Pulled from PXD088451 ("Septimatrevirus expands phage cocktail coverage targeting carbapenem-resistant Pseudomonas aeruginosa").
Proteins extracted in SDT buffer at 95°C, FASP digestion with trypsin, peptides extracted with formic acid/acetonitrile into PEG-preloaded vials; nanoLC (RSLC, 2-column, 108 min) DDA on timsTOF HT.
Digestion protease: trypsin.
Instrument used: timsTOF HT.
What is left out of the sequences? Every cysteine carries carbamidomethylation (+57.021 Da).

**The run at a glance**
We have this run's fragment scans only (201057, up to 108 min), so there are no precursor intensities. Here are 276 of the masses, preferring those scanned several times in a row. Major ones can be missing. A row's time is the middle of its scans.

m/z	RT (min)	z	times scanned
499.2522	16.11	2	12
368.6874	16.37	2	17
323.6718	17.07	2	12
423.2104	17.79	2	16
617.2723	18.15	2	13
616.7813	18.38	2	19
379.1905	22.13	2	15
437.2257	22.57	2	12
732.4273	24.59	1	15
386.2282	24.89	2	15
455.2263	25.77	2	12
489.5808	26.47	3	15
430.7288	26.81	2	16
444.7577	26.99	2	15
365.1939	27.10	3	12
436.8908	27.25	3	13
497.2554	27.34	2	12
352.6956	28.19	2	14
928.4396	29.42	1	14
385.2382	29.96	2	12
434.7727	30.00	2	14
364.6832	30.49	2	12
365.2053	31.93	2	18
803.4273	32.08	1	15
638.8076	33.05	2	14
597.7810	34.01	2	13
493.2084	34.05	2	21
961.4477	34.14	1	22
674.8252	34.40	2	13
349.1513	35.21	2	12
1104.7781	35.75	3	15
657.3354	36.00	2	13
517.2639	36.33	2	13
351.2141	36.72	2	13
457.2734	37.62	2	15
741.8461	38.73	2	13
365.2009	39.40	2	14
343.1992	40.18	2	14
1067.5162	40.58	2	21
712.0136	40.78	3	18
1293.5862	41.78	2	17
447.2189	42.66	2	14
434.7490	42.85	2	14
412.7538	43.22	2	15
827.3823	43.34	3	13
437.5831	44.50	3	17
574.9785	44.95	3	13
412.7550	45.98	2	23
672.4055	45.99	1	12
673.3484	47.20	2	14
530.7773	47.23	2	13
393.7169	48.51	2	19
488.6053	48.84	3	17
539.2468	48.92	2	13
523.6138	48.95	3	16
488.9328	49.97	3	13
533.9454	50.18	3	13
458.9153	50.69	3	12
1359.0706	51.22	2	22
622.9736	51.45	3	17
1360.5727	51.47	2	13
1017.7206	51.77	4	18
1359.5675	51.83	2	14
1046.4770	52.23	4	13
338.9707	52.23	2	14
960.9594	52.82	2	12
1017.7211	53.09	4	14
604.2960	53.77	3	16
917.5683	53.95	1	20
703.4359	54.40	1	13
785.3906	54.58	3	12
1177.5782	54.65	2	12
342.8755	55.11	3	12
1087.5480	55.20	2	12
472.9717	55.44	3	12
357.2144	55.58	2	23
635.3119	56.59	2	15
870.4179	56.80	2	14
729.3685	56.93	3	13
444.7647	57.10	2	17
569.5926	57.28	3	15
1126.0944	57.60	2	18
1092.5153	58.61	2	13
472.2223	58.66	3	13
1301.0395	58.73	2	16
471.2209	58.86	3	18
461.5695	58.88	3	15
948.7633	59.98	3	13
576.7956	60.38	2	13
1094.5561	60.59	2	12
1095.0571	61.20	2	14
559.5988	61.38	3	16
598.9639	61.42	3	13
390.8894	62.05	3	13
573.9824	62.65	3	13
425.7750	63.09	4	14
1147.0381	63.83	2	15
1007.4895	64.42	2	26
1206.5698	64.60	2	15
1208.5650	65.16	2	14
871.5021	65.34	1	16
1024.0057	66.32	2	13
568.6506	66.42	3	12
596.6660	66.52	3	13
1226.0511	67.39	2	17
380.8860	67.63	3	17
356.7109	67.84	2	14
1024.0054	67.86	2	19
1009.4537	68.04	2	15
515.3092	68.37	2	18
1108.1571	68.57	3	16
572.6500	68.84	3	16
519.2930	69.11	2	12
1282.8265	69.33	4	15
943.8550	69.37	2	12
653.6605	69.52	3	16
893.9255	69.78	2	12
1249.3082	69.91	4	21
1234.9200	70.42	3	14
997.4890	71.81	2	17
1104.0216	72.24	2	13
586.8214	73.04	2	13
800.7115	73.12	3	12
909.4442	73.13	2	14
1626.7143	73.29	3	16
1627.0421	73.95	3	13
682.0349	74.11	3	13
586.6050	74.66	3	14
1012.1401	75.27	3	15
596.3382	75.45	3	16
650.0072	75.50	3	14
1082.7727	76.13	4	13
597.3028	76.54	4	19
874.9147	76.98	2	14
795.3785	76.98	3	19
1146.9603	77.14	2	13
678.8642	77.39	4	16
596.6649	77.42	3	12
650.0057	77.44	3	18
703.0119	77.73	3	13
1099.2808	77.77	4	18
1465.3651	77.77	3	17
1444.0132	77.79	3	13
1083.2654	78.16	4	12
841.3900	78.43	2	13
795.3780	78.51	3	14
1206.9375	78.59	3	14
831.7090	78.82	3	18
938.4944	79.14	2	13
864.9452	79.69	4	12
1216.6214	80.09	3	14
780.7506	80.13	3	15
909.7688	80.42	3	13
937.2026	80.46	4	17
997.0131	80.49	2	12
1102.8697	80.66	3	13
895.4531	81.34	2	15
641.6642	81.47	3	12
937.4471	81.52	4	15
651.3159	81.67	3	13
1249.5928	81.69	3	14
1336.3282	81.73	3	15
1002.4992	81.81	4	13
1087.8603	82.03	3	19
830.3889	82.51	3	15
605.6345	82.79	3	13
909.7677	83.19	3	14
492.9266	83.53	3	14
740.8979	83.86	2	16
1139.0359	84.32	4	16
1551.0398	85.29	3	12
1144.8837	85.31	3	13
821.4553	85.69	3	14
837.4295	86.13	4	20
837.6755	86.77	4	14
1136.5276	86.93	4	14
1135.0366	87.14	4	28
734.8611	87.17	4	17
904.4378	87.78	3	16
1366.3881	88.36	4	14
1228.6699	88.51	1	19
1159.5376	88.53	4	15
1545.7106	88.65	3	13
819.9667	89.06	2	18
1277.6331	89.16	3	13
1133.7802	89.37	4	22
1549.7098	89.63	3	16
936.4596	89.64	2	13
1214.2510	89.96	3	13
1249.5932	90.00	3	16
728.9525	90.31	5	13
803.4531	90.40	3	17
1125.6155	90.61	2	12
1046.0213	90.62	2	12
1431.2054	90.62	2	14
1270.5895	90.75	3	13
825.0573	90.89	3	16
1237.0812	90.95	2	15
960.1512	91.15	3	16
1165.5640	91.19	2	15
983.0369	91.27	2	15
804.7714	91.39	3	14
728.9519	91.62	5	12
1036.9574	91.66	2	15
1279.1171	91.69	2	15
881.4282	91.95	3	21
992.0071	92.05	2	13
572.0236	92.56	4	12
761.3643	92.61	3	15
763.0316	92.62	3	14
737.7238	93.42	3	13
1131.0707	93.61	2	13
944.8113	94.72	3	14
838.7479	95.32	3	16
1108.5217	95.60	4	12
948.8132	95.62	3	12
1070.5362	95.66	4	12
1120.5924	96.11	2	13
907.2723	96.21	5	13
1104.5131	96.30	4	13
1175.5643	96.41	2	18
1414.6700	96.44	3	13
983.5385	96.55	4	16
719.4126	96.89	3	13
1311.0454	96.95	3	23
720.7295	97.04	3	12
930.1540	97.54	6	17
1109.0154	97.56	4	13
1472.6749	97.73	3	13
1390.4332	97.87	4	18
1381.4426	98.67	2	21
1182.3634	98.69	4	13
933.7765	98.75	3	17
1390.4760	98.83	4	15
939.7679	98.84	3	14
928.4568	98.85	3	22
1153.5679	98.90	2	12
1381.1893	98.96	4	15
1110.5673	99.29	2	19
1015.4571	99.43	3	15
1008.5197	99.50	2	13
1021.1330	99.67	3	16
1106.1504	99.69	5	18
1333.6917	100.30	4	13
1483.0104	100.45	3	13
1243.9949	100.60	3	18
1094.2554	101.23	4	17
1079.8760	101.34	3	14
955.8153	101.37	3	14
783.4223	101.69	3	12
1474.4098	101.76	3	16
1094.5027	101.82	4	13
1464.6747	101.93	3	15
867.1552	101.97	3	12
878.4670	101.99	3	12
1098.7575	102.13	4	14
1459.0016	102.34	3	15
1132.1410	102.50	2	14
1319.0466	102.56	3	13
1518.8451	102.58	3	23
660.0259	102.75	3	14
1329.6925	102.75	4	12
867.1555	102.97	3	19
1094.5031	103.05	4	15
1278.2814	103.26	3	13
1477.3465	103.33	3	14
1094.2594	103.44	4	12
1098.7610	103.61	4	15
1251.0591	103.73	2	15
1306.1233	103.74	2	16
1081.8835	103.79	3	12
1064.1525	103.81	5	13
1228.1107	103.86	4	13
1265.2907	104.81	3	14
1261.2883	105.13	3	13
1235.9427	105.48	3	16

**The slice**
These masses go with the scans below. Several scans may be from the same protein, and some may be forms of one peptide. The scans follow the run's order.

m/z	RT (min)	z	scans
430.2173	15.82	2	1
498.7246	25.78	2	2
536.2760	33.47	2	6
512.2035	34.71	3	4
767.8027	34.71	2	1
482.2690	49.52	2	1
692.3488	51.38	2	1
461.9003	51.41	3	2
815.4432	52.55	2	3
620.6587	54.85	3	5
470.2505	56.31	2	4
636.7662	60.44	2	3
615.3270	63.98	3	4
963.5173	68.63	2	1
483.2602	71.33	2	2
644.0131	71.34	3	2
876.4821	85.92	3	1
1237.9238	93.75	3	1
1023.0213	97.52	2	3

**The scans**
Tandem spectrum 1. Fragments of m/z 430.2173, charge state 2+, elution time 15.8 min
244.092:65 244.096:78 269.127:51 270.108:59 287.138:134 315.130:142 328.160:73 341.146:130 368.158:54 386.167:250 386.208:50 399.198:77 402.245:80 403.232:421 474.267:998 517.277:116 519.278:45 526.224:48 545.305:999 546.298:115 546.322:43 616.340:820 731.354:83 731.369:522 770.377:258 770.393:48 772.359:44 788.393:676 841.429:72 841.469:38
Annotation: 244.092 b3 | 287.138 a4 | 315.130 b4 | 328.160 internal-AAGQ | 368.158 b5-H2O | 386.167 b5 | 386.208 y4-NH3 | 403.232 y4 | 474.267 y5 | 545.305 y6 | 616.340 y7 | 731.369 y8 | 770.377 y9-H2O | 788.393 y9
Peptide candidates:
1) AGDAAAGQAK	confident

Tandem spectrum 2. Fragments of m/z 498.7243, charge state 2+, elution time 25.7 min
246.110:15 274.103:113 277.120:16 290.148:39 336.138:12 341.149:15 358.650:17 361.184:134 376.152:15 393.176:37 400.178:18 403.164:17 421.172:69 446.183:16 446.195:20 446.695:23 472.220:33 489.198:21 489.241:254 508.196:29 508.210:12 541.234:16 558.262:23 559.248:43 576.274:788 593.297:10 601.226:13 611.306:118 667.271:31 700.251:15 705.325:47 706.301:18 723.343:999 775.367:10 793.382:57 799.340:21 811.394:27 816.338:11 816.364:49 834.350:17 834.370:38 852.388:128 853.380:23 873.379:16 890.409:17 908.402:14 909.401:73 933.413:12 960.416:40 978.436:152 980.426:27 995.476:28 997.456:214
Annotation: 246.110 a3 | 274.103 b3 | 277.120 internal-EF | 290.148 y2 | 361.184 y3 | 393.176 a4 | 403.164 b4-H2O | 421.172 b4 | 446.195 y8-H2O^2+ | 446.695 y8-NH3^2+ | 472.220 y4-NH3 | 489.241 y4 | 508.210 b5 | 558.262 y5-H2O | 559.248 y5-NH3 | 576.274 y5 | 705.325 y6-H2O | 723.343 y6 | 834.370 y7-H2O | 852.388 y7 | 909.401 y8
Peptide candidates:
1) SGEFSQADR	confident

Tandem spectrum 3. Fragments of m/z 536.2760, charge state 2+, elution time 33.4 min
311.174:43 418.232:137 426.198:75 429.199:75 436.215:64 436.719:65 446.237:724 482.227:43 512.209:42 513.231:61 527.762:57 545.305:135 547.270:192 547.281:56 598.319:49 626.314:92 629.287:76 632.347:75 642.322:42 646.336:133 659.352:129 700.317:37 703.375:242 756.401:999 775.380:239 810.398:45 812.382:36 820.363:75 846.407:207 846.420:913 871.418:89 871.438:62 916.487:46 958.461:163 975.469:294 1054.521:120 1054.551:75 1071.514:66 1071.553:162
Annotation: 311.174 internal-PNV | 426.198 internal-DPNV | 436.215 y8^2+ | 436.719 y8^2+ isotope | 446.237 y4 | 527.762 prec-NH3^2+ | 545.305 y5 | 598.319 a6 | 626.314 b6 | 642.322 y6-NH3 | 659.352 y6 | 756.401 y7 | 810.398 b8 | 958.461 y9
Peptide candidates:
1) LSDPNVPSSR	confident

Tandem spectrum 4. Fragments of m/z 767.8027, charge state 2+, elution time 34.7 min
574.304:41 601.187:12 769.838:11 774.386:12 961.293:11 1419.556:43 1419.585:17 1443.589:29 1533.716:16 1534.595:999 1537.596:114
Annotation: 574.304 y5 | 601.187 b5 | 774.386 y7 | 961.293 b8 | 1419.556 y12 | 1534.595 prec
Peptide candidates:
1) DGCMHCAEPGCLK	probable

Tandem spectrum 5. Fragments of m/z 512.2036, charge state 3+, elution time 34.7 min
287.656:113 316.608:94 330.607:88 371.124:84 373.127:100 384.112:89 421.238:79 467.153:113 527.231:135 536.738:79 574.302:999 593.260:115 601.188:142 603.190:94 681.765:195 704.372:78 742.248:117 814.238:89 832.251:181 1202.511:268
Annotation: 287.656 y5^2+ | 527.231 y9-H2O^2+ | 574.302 y5 | 601.188 b5 | 681.765 y11^2+ | 814.238 b7-H2O | 832.251 b7 | 1202.511 y10
Peptide candidates:
1) DGCMHCAEPGCLK	probable

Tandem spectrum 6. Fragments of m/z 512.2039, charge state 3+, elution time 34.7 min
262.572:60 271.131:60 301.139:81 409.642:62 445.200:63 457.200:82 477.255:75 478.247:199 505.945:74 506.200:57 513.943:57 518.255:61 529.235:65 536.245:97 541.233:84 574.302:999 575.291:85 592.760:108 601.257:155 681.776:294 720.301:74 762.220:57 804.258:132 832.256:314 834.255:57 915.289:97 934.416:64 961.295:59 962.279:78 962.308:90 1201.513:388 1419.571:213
Same precursor as scan 5 and at about the same time. The peaks in common include scan 5's b7, y5 and y11^2+.
Annotation: 477.255 y4 | 506.200 prec-H2O^3+ | 536.245 y9^2+ | 574.302 y5 | 592.760 y10-H2O^2+ | 681.776 y11^2+ | 804.258 a7 | 832.256 b7 | 934.416 y8 | 961.295 b8 | 1419.571 y12
Peptide candidates:
1) DGCMHCAEPGCLK	confident

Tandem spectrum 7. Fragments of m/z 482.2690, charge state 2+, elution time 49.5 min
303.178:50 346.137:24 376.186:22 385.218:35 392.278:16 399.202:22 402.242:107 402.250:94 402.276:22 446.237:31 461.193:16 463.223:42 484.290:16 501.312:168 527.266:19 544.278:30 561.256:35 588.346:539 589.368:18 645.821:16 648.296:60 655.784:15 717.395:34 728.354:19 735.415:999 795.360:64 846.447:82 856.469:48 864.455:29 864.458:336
Annotation: 303.178 y2 | 376.186 b3 | 385.218 y3-NH3 | 402.242 y3 | 463.223 b4 | 484.290 y4-NH3 | 501.312 y4 | 544.278 b5-H2O | 588.346 y5 | 717.395 y6-H2O | 735.415 y6 | 846.447 y7-H2O | 864.458 y7
Peptide candidates:
1) VEFSVVQR	confident

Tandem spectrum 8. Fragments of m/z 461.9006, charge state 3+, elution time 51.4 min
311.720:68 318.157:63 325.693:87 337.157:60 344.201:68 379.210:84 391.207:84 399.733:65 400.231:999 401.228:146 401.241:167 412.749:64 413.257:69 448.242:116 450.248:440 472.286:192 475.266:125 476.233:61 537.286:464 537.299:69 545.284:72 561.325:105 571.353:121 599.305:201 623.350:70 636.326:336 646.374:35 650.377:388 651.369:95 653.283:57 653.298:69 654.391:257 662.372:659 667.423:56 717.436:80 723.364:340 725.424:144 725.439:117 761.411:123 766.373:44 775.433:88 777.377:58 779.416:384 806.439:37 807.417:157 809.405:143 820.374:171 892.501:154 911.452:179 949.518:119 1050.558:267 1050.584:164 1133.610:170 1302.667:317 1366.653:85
Annotation: 325.693 y6^2+ | 400.231 y4 | 475.266 y9^2+ | 537.286 y5 | 599.305 y11^2+ | 650.377 y6 | 761.411 y7-H2O | 779.416 y7 | 892.501 y8 | 949.518 y9 | 1050.558 y10 | 1133.610 y11-CH4SO
Peptide candidates:
1) WM(+15.99)TGIEIHPGAR	confident

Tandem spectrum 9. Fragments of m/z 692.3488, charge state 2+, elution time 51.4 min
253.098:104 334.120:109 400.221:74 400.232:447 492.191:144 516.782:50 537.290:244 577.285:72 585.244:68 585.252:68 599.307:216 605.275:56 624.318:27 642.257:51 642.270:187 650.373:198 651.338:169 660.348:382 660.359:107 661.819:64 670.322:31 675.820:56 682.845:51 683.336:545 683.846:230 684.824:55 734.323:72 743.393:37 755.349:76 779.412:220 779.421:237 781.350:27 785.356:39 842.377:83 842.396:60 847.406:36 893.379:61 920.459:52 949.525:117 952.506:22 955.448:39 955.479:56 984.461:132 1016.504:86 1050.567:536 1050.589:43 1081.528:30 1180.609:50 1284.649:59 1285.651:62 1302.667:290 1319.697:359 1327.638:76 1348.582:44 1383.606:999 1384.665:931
Same neutral mass as scan 8, in a different charge state and at about the same time. Shared peaks include that scan's y4, y5, y6, y7, y9, y10 and y11^2+.
Annotation: 334.120 b2 | 400.232 y4 | 492.191 b4 | 516.782 y10-H2O^2+ | 537.290 y5 | 577.285 a5 | 599.307 y11^2+ | 605.275 b5 | 650.373 y6 | 660.348 prec-CH4SO^2+ | 670.322 b6-CH4SO | 683.336 prec-H2O^2+ | 734.323 b6 | 779.412 y7 | 847.406 b7 | 920.459 b8-CH4SO | 949.525 y9 | 984.461 b8 | 1050.567 y10 | 1081.528 b9
Peptide candidates:
1) WM(+15.99)TGIEIHPGAR	confident

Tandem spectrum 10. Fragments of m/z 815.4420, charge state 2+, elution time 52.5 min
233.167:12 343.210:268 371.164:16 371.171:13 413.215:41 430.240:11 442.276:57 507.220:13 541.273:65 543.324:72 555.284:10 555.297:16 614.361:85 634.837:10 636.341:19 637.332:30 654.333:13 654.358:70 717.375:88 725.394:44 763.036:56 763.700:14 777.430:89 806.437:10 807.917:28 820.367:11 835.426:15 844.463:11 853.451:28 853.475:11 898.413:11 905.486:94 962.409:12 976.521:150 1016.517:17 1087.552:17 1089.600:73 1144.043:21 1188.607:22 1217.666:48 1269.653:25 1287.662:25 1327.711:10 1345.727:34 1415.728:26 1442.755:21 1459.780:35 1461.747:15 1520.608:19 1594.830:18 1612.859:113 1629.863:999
Annotation: 343.210 y3 | 371.171 internal-NQQ | 413.215 b4 | 442.276 y4 | 541.273 b5 | 543.324 y5 | 614.361 y6 | 636.341 b6-H2O | 637.332 b6-NH3 | 654.358 b6 | 725.394 b7 | 777.430 y7 | 806.437 prec-H2O^2+ | 853.451 b8 | 905.486 y8 | 976.521 y9 | 1016.517 b9 | 1087.552 b10 | 1089.600 y10 | 1188.607 b11 | 1217.666 y11 | 1269.653 b12-H2O | 1287.662 b12 | 1327.711 y12-H2O | 1345.727 y12 | 1442.755 y13-NH3 | 1459.780 y13 | 1629.863 prec
Peptide candidates:
1) VANQQLAQYATVPAR	confident

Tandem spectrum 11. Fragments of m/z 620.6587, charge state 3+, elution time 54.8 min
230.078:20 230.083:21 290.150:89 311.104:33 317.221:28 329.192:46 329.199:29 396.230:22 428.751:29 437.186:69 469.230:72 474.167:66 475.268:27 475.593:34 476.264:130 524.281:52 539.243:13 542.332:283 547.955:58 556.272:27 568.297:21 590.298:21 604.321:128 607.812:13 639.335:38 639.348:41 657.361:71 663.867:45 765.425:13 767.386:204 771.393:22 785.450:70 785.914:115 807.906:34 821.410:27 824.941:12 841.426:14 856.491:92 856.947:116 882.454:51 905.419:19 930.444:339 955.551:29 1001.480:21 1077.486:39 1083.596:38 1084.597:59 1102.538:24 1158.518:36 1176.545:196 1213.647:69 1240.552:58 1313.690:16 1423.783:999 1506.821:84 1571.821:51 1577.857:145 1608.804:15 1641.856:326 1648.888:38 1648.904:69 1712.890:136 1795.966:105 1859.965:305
Annotation: 290.150 b3 | 317.221 y3 | 428.751 y8^2+ | 437.186 b4 | 469.230 internal-PIEE | 524.281 y14^3+ | 542.332 y5 | 547.955 y15^3+ | 568.297 internal-PIEEV | 639.335 internal-PIEEVA | 639.348 y6-H2O | 657.361 y6 | 663.867 y12^2+ | 785.450 y7 | 785.914 y14^2+ | 807.906 b15^2+ | 856.491 y8 | 856.947 y16^2+ | 905.419 b8 | 955.551 y9 | 1084.597 y10 | 1213.647 y11 | 1423.783 y13 | 1506.821 y14-CH4SO | 1577.857 y15-CH4SO | 1641.856 y15 | 1648.888 y16-CH4SO | 1712.890 y16 | 1859.965 prec
Peptide candidates:
1) FAAM(+15.99)PIEEVAKDPQAVK	confident

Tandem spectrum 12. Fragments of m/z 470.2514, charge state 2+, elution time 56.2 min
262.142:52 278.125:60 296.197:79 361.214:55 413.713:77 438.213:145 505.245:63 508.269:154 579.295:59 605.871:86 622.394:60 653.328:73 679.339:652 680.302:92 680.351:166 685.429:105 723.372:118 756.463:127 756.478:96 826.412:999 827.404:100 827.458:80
Annotation: 262.142 y2 | 361.214 y3 | 413.713 y7^2+ | 508.269 y4 | 579.295 b5 | 679.339 y6 | 826.412 y7
Peptide candidates:
1) IFGNFVDK	confident

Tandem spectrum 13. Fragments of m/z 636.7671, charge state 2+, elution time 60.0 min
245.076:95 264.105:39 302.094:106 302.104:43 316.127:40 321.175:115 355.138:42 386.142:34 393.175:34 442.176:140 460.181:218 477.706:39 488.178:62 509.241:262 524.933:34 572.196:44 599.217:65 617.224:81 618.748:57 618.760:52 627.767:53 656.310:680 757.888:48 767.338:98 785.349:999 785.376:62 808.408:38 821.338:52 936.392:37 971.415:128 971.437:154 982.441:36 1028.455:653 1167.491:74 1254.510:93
Annotation: 245.076 b2 | 302.094 b3 | 321.175 y3 | 393.175 y7^2+ | 460.181 a4 | 477.706 y8-NH3^2+ | 488.178 b4 | 509.241 y5 | 599.217 b5-H2O | 617.224 b5 | 627.767 prec-H2O^2+ | 656.310 y6 | 767.338 y7-H2O | 785.349 y7 | 971.437 y8 | 1028.455 y9
Peptide candidates:
1) DEGWEFGMSSK	confident

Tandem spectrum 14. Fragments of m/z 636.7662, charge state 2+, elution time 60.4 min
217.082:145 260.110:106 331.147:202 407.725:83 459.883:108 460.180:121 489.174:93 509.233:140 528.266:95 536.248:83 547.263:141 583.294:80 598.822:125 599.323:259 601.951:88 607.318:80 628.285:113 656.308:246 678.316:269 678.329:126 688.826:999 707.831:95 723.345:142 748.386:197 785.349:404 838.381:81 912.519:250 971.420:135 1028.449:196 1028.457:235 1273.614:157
Same precursor as scan 13 and at about the same time. Shared peaks include scan 13's y5, y6, y7, y8 and y9.
Annotation: 217.082 a2 | 509.233 y5 | 656.308 y6 | 785.349 y7 | 971.420 y8 | 1028.449 y9
Peptide candidates:
1) DEGWEFGMSSK	confident

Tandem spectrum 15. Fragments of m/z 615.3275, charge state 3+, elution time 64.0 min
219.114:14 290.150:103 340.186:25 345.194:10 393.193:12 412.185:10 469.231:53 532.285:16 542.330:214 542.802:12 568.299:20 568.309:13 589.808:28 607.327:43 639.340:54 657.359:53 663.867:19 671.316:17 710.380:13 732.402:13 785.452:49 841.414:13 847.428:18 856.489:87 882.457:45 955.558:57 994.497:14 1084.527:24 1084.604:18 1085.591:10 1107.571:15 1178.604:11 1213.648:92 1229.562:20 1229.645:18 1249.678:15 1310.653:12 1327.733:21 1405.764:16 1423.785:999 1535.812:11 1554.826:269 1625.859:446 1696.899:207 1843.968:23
Against scan 11, the neutral mass is about 15.99 Da lighter. Recurring here: that scan's y6, y7, y8, y9, y10, y11, y12^2+ and y13. Moved by the same mass: scan 11's y15 to 1625.859, y16 to 1696.899.
Annotation: 219.114 b2 | 290.150 b3 | 340.186 internal-PIE | 412.185 internal-DPQA | 469.231 internal-PIEE | 542.330 y5 | 542.802 y10^2+ | 568.299 internal-PIEEV | 607.327 y11^2+ | 639.340 y6-H2O | 657.359 y6 | 663.867 y12^2+ | 785.452 y7 | 856.489 y8 | 955.558 y9 | 1084.604 y10 | 1213.648 y11 | 1405.764 y13-H2O | 1423.785 y13 | 1554.826 y14 | 1625.859 y15 | 1696.899 y16 | 1843.968 prec
Peptide candidates:
1) FAAMPIEEVAKDPQAVK	confident
Further peaks fit a co-eluting peptide: FSFDSLATGQR/2 at m/z 614.80, with 532.285 y5 | 732.402 y7 | 847.428 y8 | 994.497 y9

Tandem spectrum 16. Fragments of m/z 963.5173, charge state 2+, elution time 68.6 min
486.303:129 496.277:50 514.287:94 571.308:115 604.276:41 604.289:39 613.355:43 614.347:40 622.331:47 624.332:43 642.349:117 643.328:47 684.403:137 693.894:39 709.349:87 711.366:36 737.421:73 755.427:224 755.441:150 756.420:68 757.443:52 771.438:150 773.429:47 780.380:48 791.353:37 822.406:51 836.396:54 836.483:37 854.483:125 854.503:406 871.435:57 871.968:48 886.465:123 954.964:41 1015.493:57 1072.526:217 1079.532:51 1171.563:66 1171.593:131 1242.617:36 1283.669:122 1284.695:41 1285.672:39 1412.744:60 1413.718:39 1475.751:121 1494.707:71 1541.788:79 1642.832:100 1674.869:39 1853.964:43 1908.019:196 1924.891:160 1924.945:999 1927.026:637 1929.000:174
Annotation: 486.303 y4 | 496.277 b5-H2O | 514.287 b5 | 571.308 b6 | 614.347 a7 | 624.332 b7-H2O | 642.349 b7 | 684.403 y6 | 737.421 b8-H2O | 755.427 b8 | 771.438 y7 | 836.483 b9-H2O | 854.503 b9 | 871.435 y17^2+ | 886.465 y8 | 1015.493 y9 | 1072.526 y10 | 1171.593 y11 | 1242.617 b13 | 1284.695 y12 | 1412.744 y14 | 1541.788 y15 | 1642.832 y16
Peptide candidates:
1) ALVTEGALVGEDSPTPLTR	confident

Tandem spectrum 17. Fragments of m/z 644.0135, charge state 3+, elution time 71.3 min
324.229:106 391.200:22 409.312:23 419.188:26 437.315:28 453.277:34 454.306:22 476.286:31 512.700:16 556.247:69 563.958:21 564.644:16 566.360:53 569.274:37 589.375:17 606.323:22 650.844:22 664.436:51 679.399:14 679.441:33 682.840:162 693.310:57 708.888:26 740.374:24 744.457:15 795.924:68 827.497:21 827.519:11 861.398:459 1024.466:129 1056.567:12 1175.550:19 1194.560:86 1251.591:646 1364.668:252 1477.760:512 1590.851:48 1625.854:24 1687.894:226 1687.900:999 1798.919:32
Annotation: 324.229 internal-PLL | 391.200 internal-GGLY | 419.188 y3 | 437.315 internal-PLLI | 453.277 b4 | 556.247 y4 | 566.360 b5 | 569.274 y9^2+ | 679.441 b6 | 682.840 y12^2+ | 693.310 y5 | 795.924 y14^2+ | 861.398 y7 | 1024.466 y8 | 1194.560 y10 | 1251.591 y11 | 1364.668 y12 | 1477.760 y13 | 1590.851 y14 | 1687.894 y15 | 1798.919 y16-H2O
Peptide candidates:
1) LEPLLIGGLYPAHHEDR	confident

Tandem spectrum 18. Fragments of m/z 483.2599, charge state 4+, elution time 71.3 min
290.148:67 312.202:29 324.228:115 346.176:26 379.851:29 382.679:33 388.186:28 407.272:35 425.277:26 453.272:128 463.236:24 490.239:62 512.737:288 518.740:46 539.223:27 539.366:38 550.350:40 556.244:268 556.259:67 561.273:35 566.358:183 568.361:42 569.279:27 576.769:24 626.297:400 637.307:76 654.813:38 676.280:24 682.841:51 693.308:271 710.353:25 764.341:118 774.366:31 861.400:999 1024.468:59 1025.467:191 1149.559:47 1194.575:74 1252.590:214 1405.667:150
The same neutral mass as scan 17, in a different charge state and at about the same time. The peaks in common include scan 17's b5, y4, y5, y7, y8, y9^2+, y10 and y12^2+.
Annotation: 290.148 y2 | 324.228 internal-PLL | 379.851 y9^3+ | 382.679 y6^2+ | 425.277 a4 | 453.272 b4 | 512.737 y8^2+ | 539.223 y4-NH3 | 556.244 y4 | 566.358 b5 | 569.279 y9^2+ | 626.297 y11^2+ | 676.280 y5-NH3 | 682.841 y12^2+ | 693.308 y5 | 764.341 y6 | 861.400 y7 | 1024.468 y8 | 1194.575 y10
Peptide candidates:
1) LEPLLIGGLYPAHHEDR	confident

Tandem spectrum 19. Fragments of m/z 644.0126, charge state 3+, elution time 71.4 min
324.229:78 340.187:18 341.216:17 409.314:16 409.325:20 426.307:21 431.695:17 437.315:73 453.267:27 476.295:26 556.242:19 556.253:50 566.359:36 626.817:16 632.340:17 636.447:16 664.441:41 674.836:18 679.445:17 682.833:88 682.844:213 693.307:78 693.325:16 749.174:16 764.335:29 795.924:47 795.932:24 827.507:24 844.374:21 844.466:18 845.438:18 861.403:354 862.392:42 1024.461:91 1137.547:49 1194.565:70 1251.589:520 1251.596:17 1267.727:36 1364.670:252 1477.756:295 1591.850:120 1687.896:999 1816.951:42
Same precursor as scan 17 and at about the same time. Shared peaks include that scan's y8, y10, y11, y12, y12^2+, y13, y14^2+ and y15.
Annotation: 324.229 internal-PLL | 340.187 b3 | 341.216 internal-LIGG | 437.315 internal-PLLI | 453.267 b4 | 556.242 y4 | 566.359 b5 | 679.445 b6 | 682.844 y12^2+ | 693.307 y5 | 764.335 y6 | 795.924 y14^2+ | 844.374 y7-NH3 | 861.403 y7 | 1024.461 y8 | 1137.547 y9 | 1194.565 y10 | 1251.589 y11 | 1364.670 y12 | 1477.756 y13 | 1687.896 y15 | 1816.951 y16
Peptide candidates:
1) LEPLLIGGLYPAHHEDR	confident

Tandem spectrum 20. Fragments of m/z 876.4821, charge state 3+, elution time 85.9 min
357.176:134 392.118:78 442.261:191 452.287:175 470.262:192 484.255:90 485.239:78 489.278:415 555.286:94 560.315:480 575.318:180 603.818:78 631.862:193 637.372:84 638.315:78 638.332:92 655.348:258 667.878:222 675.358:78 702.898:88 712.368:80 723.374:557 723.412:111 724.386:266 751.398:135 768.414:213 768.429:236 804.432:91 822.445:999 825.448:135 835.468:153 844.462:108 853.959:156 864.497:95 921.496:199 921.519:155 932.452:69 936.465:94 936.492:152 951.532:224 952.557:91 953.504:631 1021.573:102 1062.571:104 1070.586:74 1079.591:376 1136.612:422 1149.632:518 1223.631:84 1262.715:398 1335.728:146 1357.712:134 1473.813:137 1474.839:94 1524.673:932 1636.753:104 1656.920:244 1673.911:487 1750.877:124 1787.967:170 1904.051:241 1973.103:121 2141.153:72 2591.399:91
Annotation: 357.176 internal-DIAG | 452.287 internal-PVLAA | 470.262 b5 | 489.278 y5 | 560.315 y6 | 603.818 y13-NH3^2+ | 638.315 b7-NH3 | 655.348 b7 | 723.374 y7 | 751.398 b8-NH3 | 768.429 b8 | 804.432 y8-H2O | 822.445 y8 | 825.448 b9 | 921.496 y20-H2O^2+ | 921.519 y9 | 936.465 b10-NH3 | 953.504 b10 | 1062.571 y11-NH3 | 1070.586 y23-H2O^2+ | 1079.591 y11 | 1136.612 y12 | 1149.632 b12 | 1223.631 y13 | 1262.715 b13 | 1473.813 b16-H2O | 1656.920 y18-H2O | 1787.967 b20-H2O | 1973.103 y21 | 2141.153 y23-NH3
Peptide candidates:
1) GIDIAGQLGQPVLAASGGTVVYAGSGLR	confident

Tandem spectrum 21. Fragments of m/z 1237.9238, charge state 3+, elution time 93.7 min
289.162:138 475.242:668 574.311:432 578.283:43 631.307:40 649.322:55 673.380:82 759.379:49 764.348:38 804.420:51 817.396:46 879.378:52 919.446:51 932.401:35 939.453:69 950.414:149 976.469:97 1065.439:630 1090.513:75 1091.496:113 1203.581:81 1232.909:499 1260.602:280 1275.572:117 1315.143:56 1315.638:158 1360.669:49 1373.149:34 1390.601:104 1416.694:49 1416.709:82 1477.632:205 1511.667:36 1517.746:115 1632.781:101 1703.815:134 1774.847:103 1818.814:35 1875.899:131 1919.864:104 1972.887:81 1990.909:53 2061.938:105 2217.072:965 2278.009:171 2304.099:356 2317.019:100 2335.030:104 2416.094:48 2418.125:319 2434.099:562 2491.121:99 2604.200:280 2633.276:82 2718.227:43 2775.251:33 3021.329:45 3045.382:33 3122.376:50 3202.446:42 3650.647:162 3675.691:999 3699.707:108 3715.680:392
Annotation: 1275.572 y10-H2O | 1511.667 y24^2+ | 2418.125 b21
Peptide candidates:
1) AGGYVQLECPPHVVEYKDFDIQPEYRGDWDK at M+1	possible
2) HQGRGAPCGESFWHWALGADGGHGHAQPPFRSSR at M+1	unlikely
Another sequence also explains some of the peaks.

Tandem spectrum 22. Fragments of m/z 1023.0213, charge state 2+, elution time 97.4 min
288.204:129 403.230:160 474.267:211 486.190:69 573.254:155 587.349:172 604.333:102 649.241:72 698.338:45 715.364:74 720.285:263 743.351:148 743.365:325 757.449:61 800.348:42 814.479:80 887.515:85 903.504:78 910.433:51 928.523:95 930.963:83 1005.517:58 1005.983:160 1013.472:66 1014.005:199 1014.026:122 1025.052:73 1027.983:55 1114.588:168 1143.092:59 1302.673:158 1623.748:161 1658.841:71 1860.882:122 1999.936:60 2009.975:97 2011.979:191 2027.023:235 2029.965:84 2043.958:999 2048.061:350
Annotation: 288.204 y2 | 403.230 y3 | 474.267 y4 | 573.254 b6 | 587.349 y5 | 715.364 a8 | 743.351 b8 | 814.479 y7 | 928.523 y8 | 930.963 y17^2+ | 1014.005 prec-H2O^2+ | 1114.588 y9 | 1302.673 y11 | 1658.841 y15 | 1860.882 y17
Peptide candidates:
1) LASDADGLSTWNNLLADLR	confident

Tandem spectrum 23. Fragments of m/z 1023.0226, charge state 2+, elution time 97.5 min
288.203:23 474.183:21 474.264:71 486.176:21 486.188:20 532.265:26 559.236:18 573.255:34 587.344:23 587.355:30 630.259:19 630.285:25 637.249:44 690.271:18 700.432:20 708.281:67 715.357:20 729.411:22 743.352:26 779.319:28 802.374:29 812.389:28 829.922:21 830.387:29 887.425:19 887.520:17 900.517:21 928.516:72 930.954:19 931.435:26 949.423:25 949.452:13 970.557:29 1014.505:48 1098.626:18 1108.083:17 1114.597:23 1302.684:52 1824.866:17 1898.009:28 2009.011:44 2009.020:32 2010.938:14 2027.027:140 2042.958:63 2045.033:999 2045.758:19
The same precursor as scan 22 and at about the same time. Shared peaks include scan 22's b8, y2, y4, y5, y8, y9, y11 and y17^2+.
Annotation: 288.203 y2 | 474.264 y4 | 573.255 b6 | 587.355 y5 | 700.432 y6 | 715.357 a8 | 743.352 b8 | 812.389 b9-H2O | 829.922 y15^2+ | 830.387 b9 | 887.425 y16^2+ | 928.516 y8 | 930.954 y17^2+ | 931.435 b10 | 1014.505 prec-NH3^2+ | 1114.597 y9 | 1302.684 y11 | 2045.033 prec
Peptide candidates:
1) LASDADGLSTWNNLLADLR	confident

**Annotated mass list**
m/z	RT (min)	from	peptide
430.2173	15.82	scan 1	AGDAAAGQAK
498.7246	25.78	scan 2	SGEFSQADR
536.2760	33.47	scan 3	LSDPNVPSSR
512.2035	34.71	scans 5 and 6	DGCMHCAEPGCLK
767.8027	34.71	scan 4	DGCMHCAEPGCLK
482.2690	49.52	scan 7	VEFSVVQR
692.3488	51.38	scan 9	WM(+15.99)TGIEIHPGAR
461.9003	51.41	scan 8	WM(+15.99)TGIEIHPGAR
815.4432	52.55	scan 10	VANQQLAQYATVPAR
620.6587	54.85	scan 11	FAAM(+15.99)PIEEVAKDPQAVK
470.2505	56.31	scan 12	IFGNFVDK
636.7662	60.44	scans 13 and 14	DEGWEFGMSSK
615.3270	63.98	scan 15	FAAMPIEEVAKDPQAVK
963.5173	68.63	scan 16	ALVTEGALVGEDSPTPLTR
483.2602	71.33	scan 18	LEPLLIGGLYPAHHEDR
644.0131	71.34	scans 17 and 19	LEPLLIGGLYPAHHEDR
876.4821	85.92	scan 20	GIDIAGQLGQPVLAASGGTVVYAGSGLR
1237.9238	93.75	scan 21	AGGYVQLECPPHVVEYKDFDIQPEYRGDWDK at M+1 (only a guess)
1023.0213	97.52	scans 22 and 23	LASDADGLSTWNNLLADLR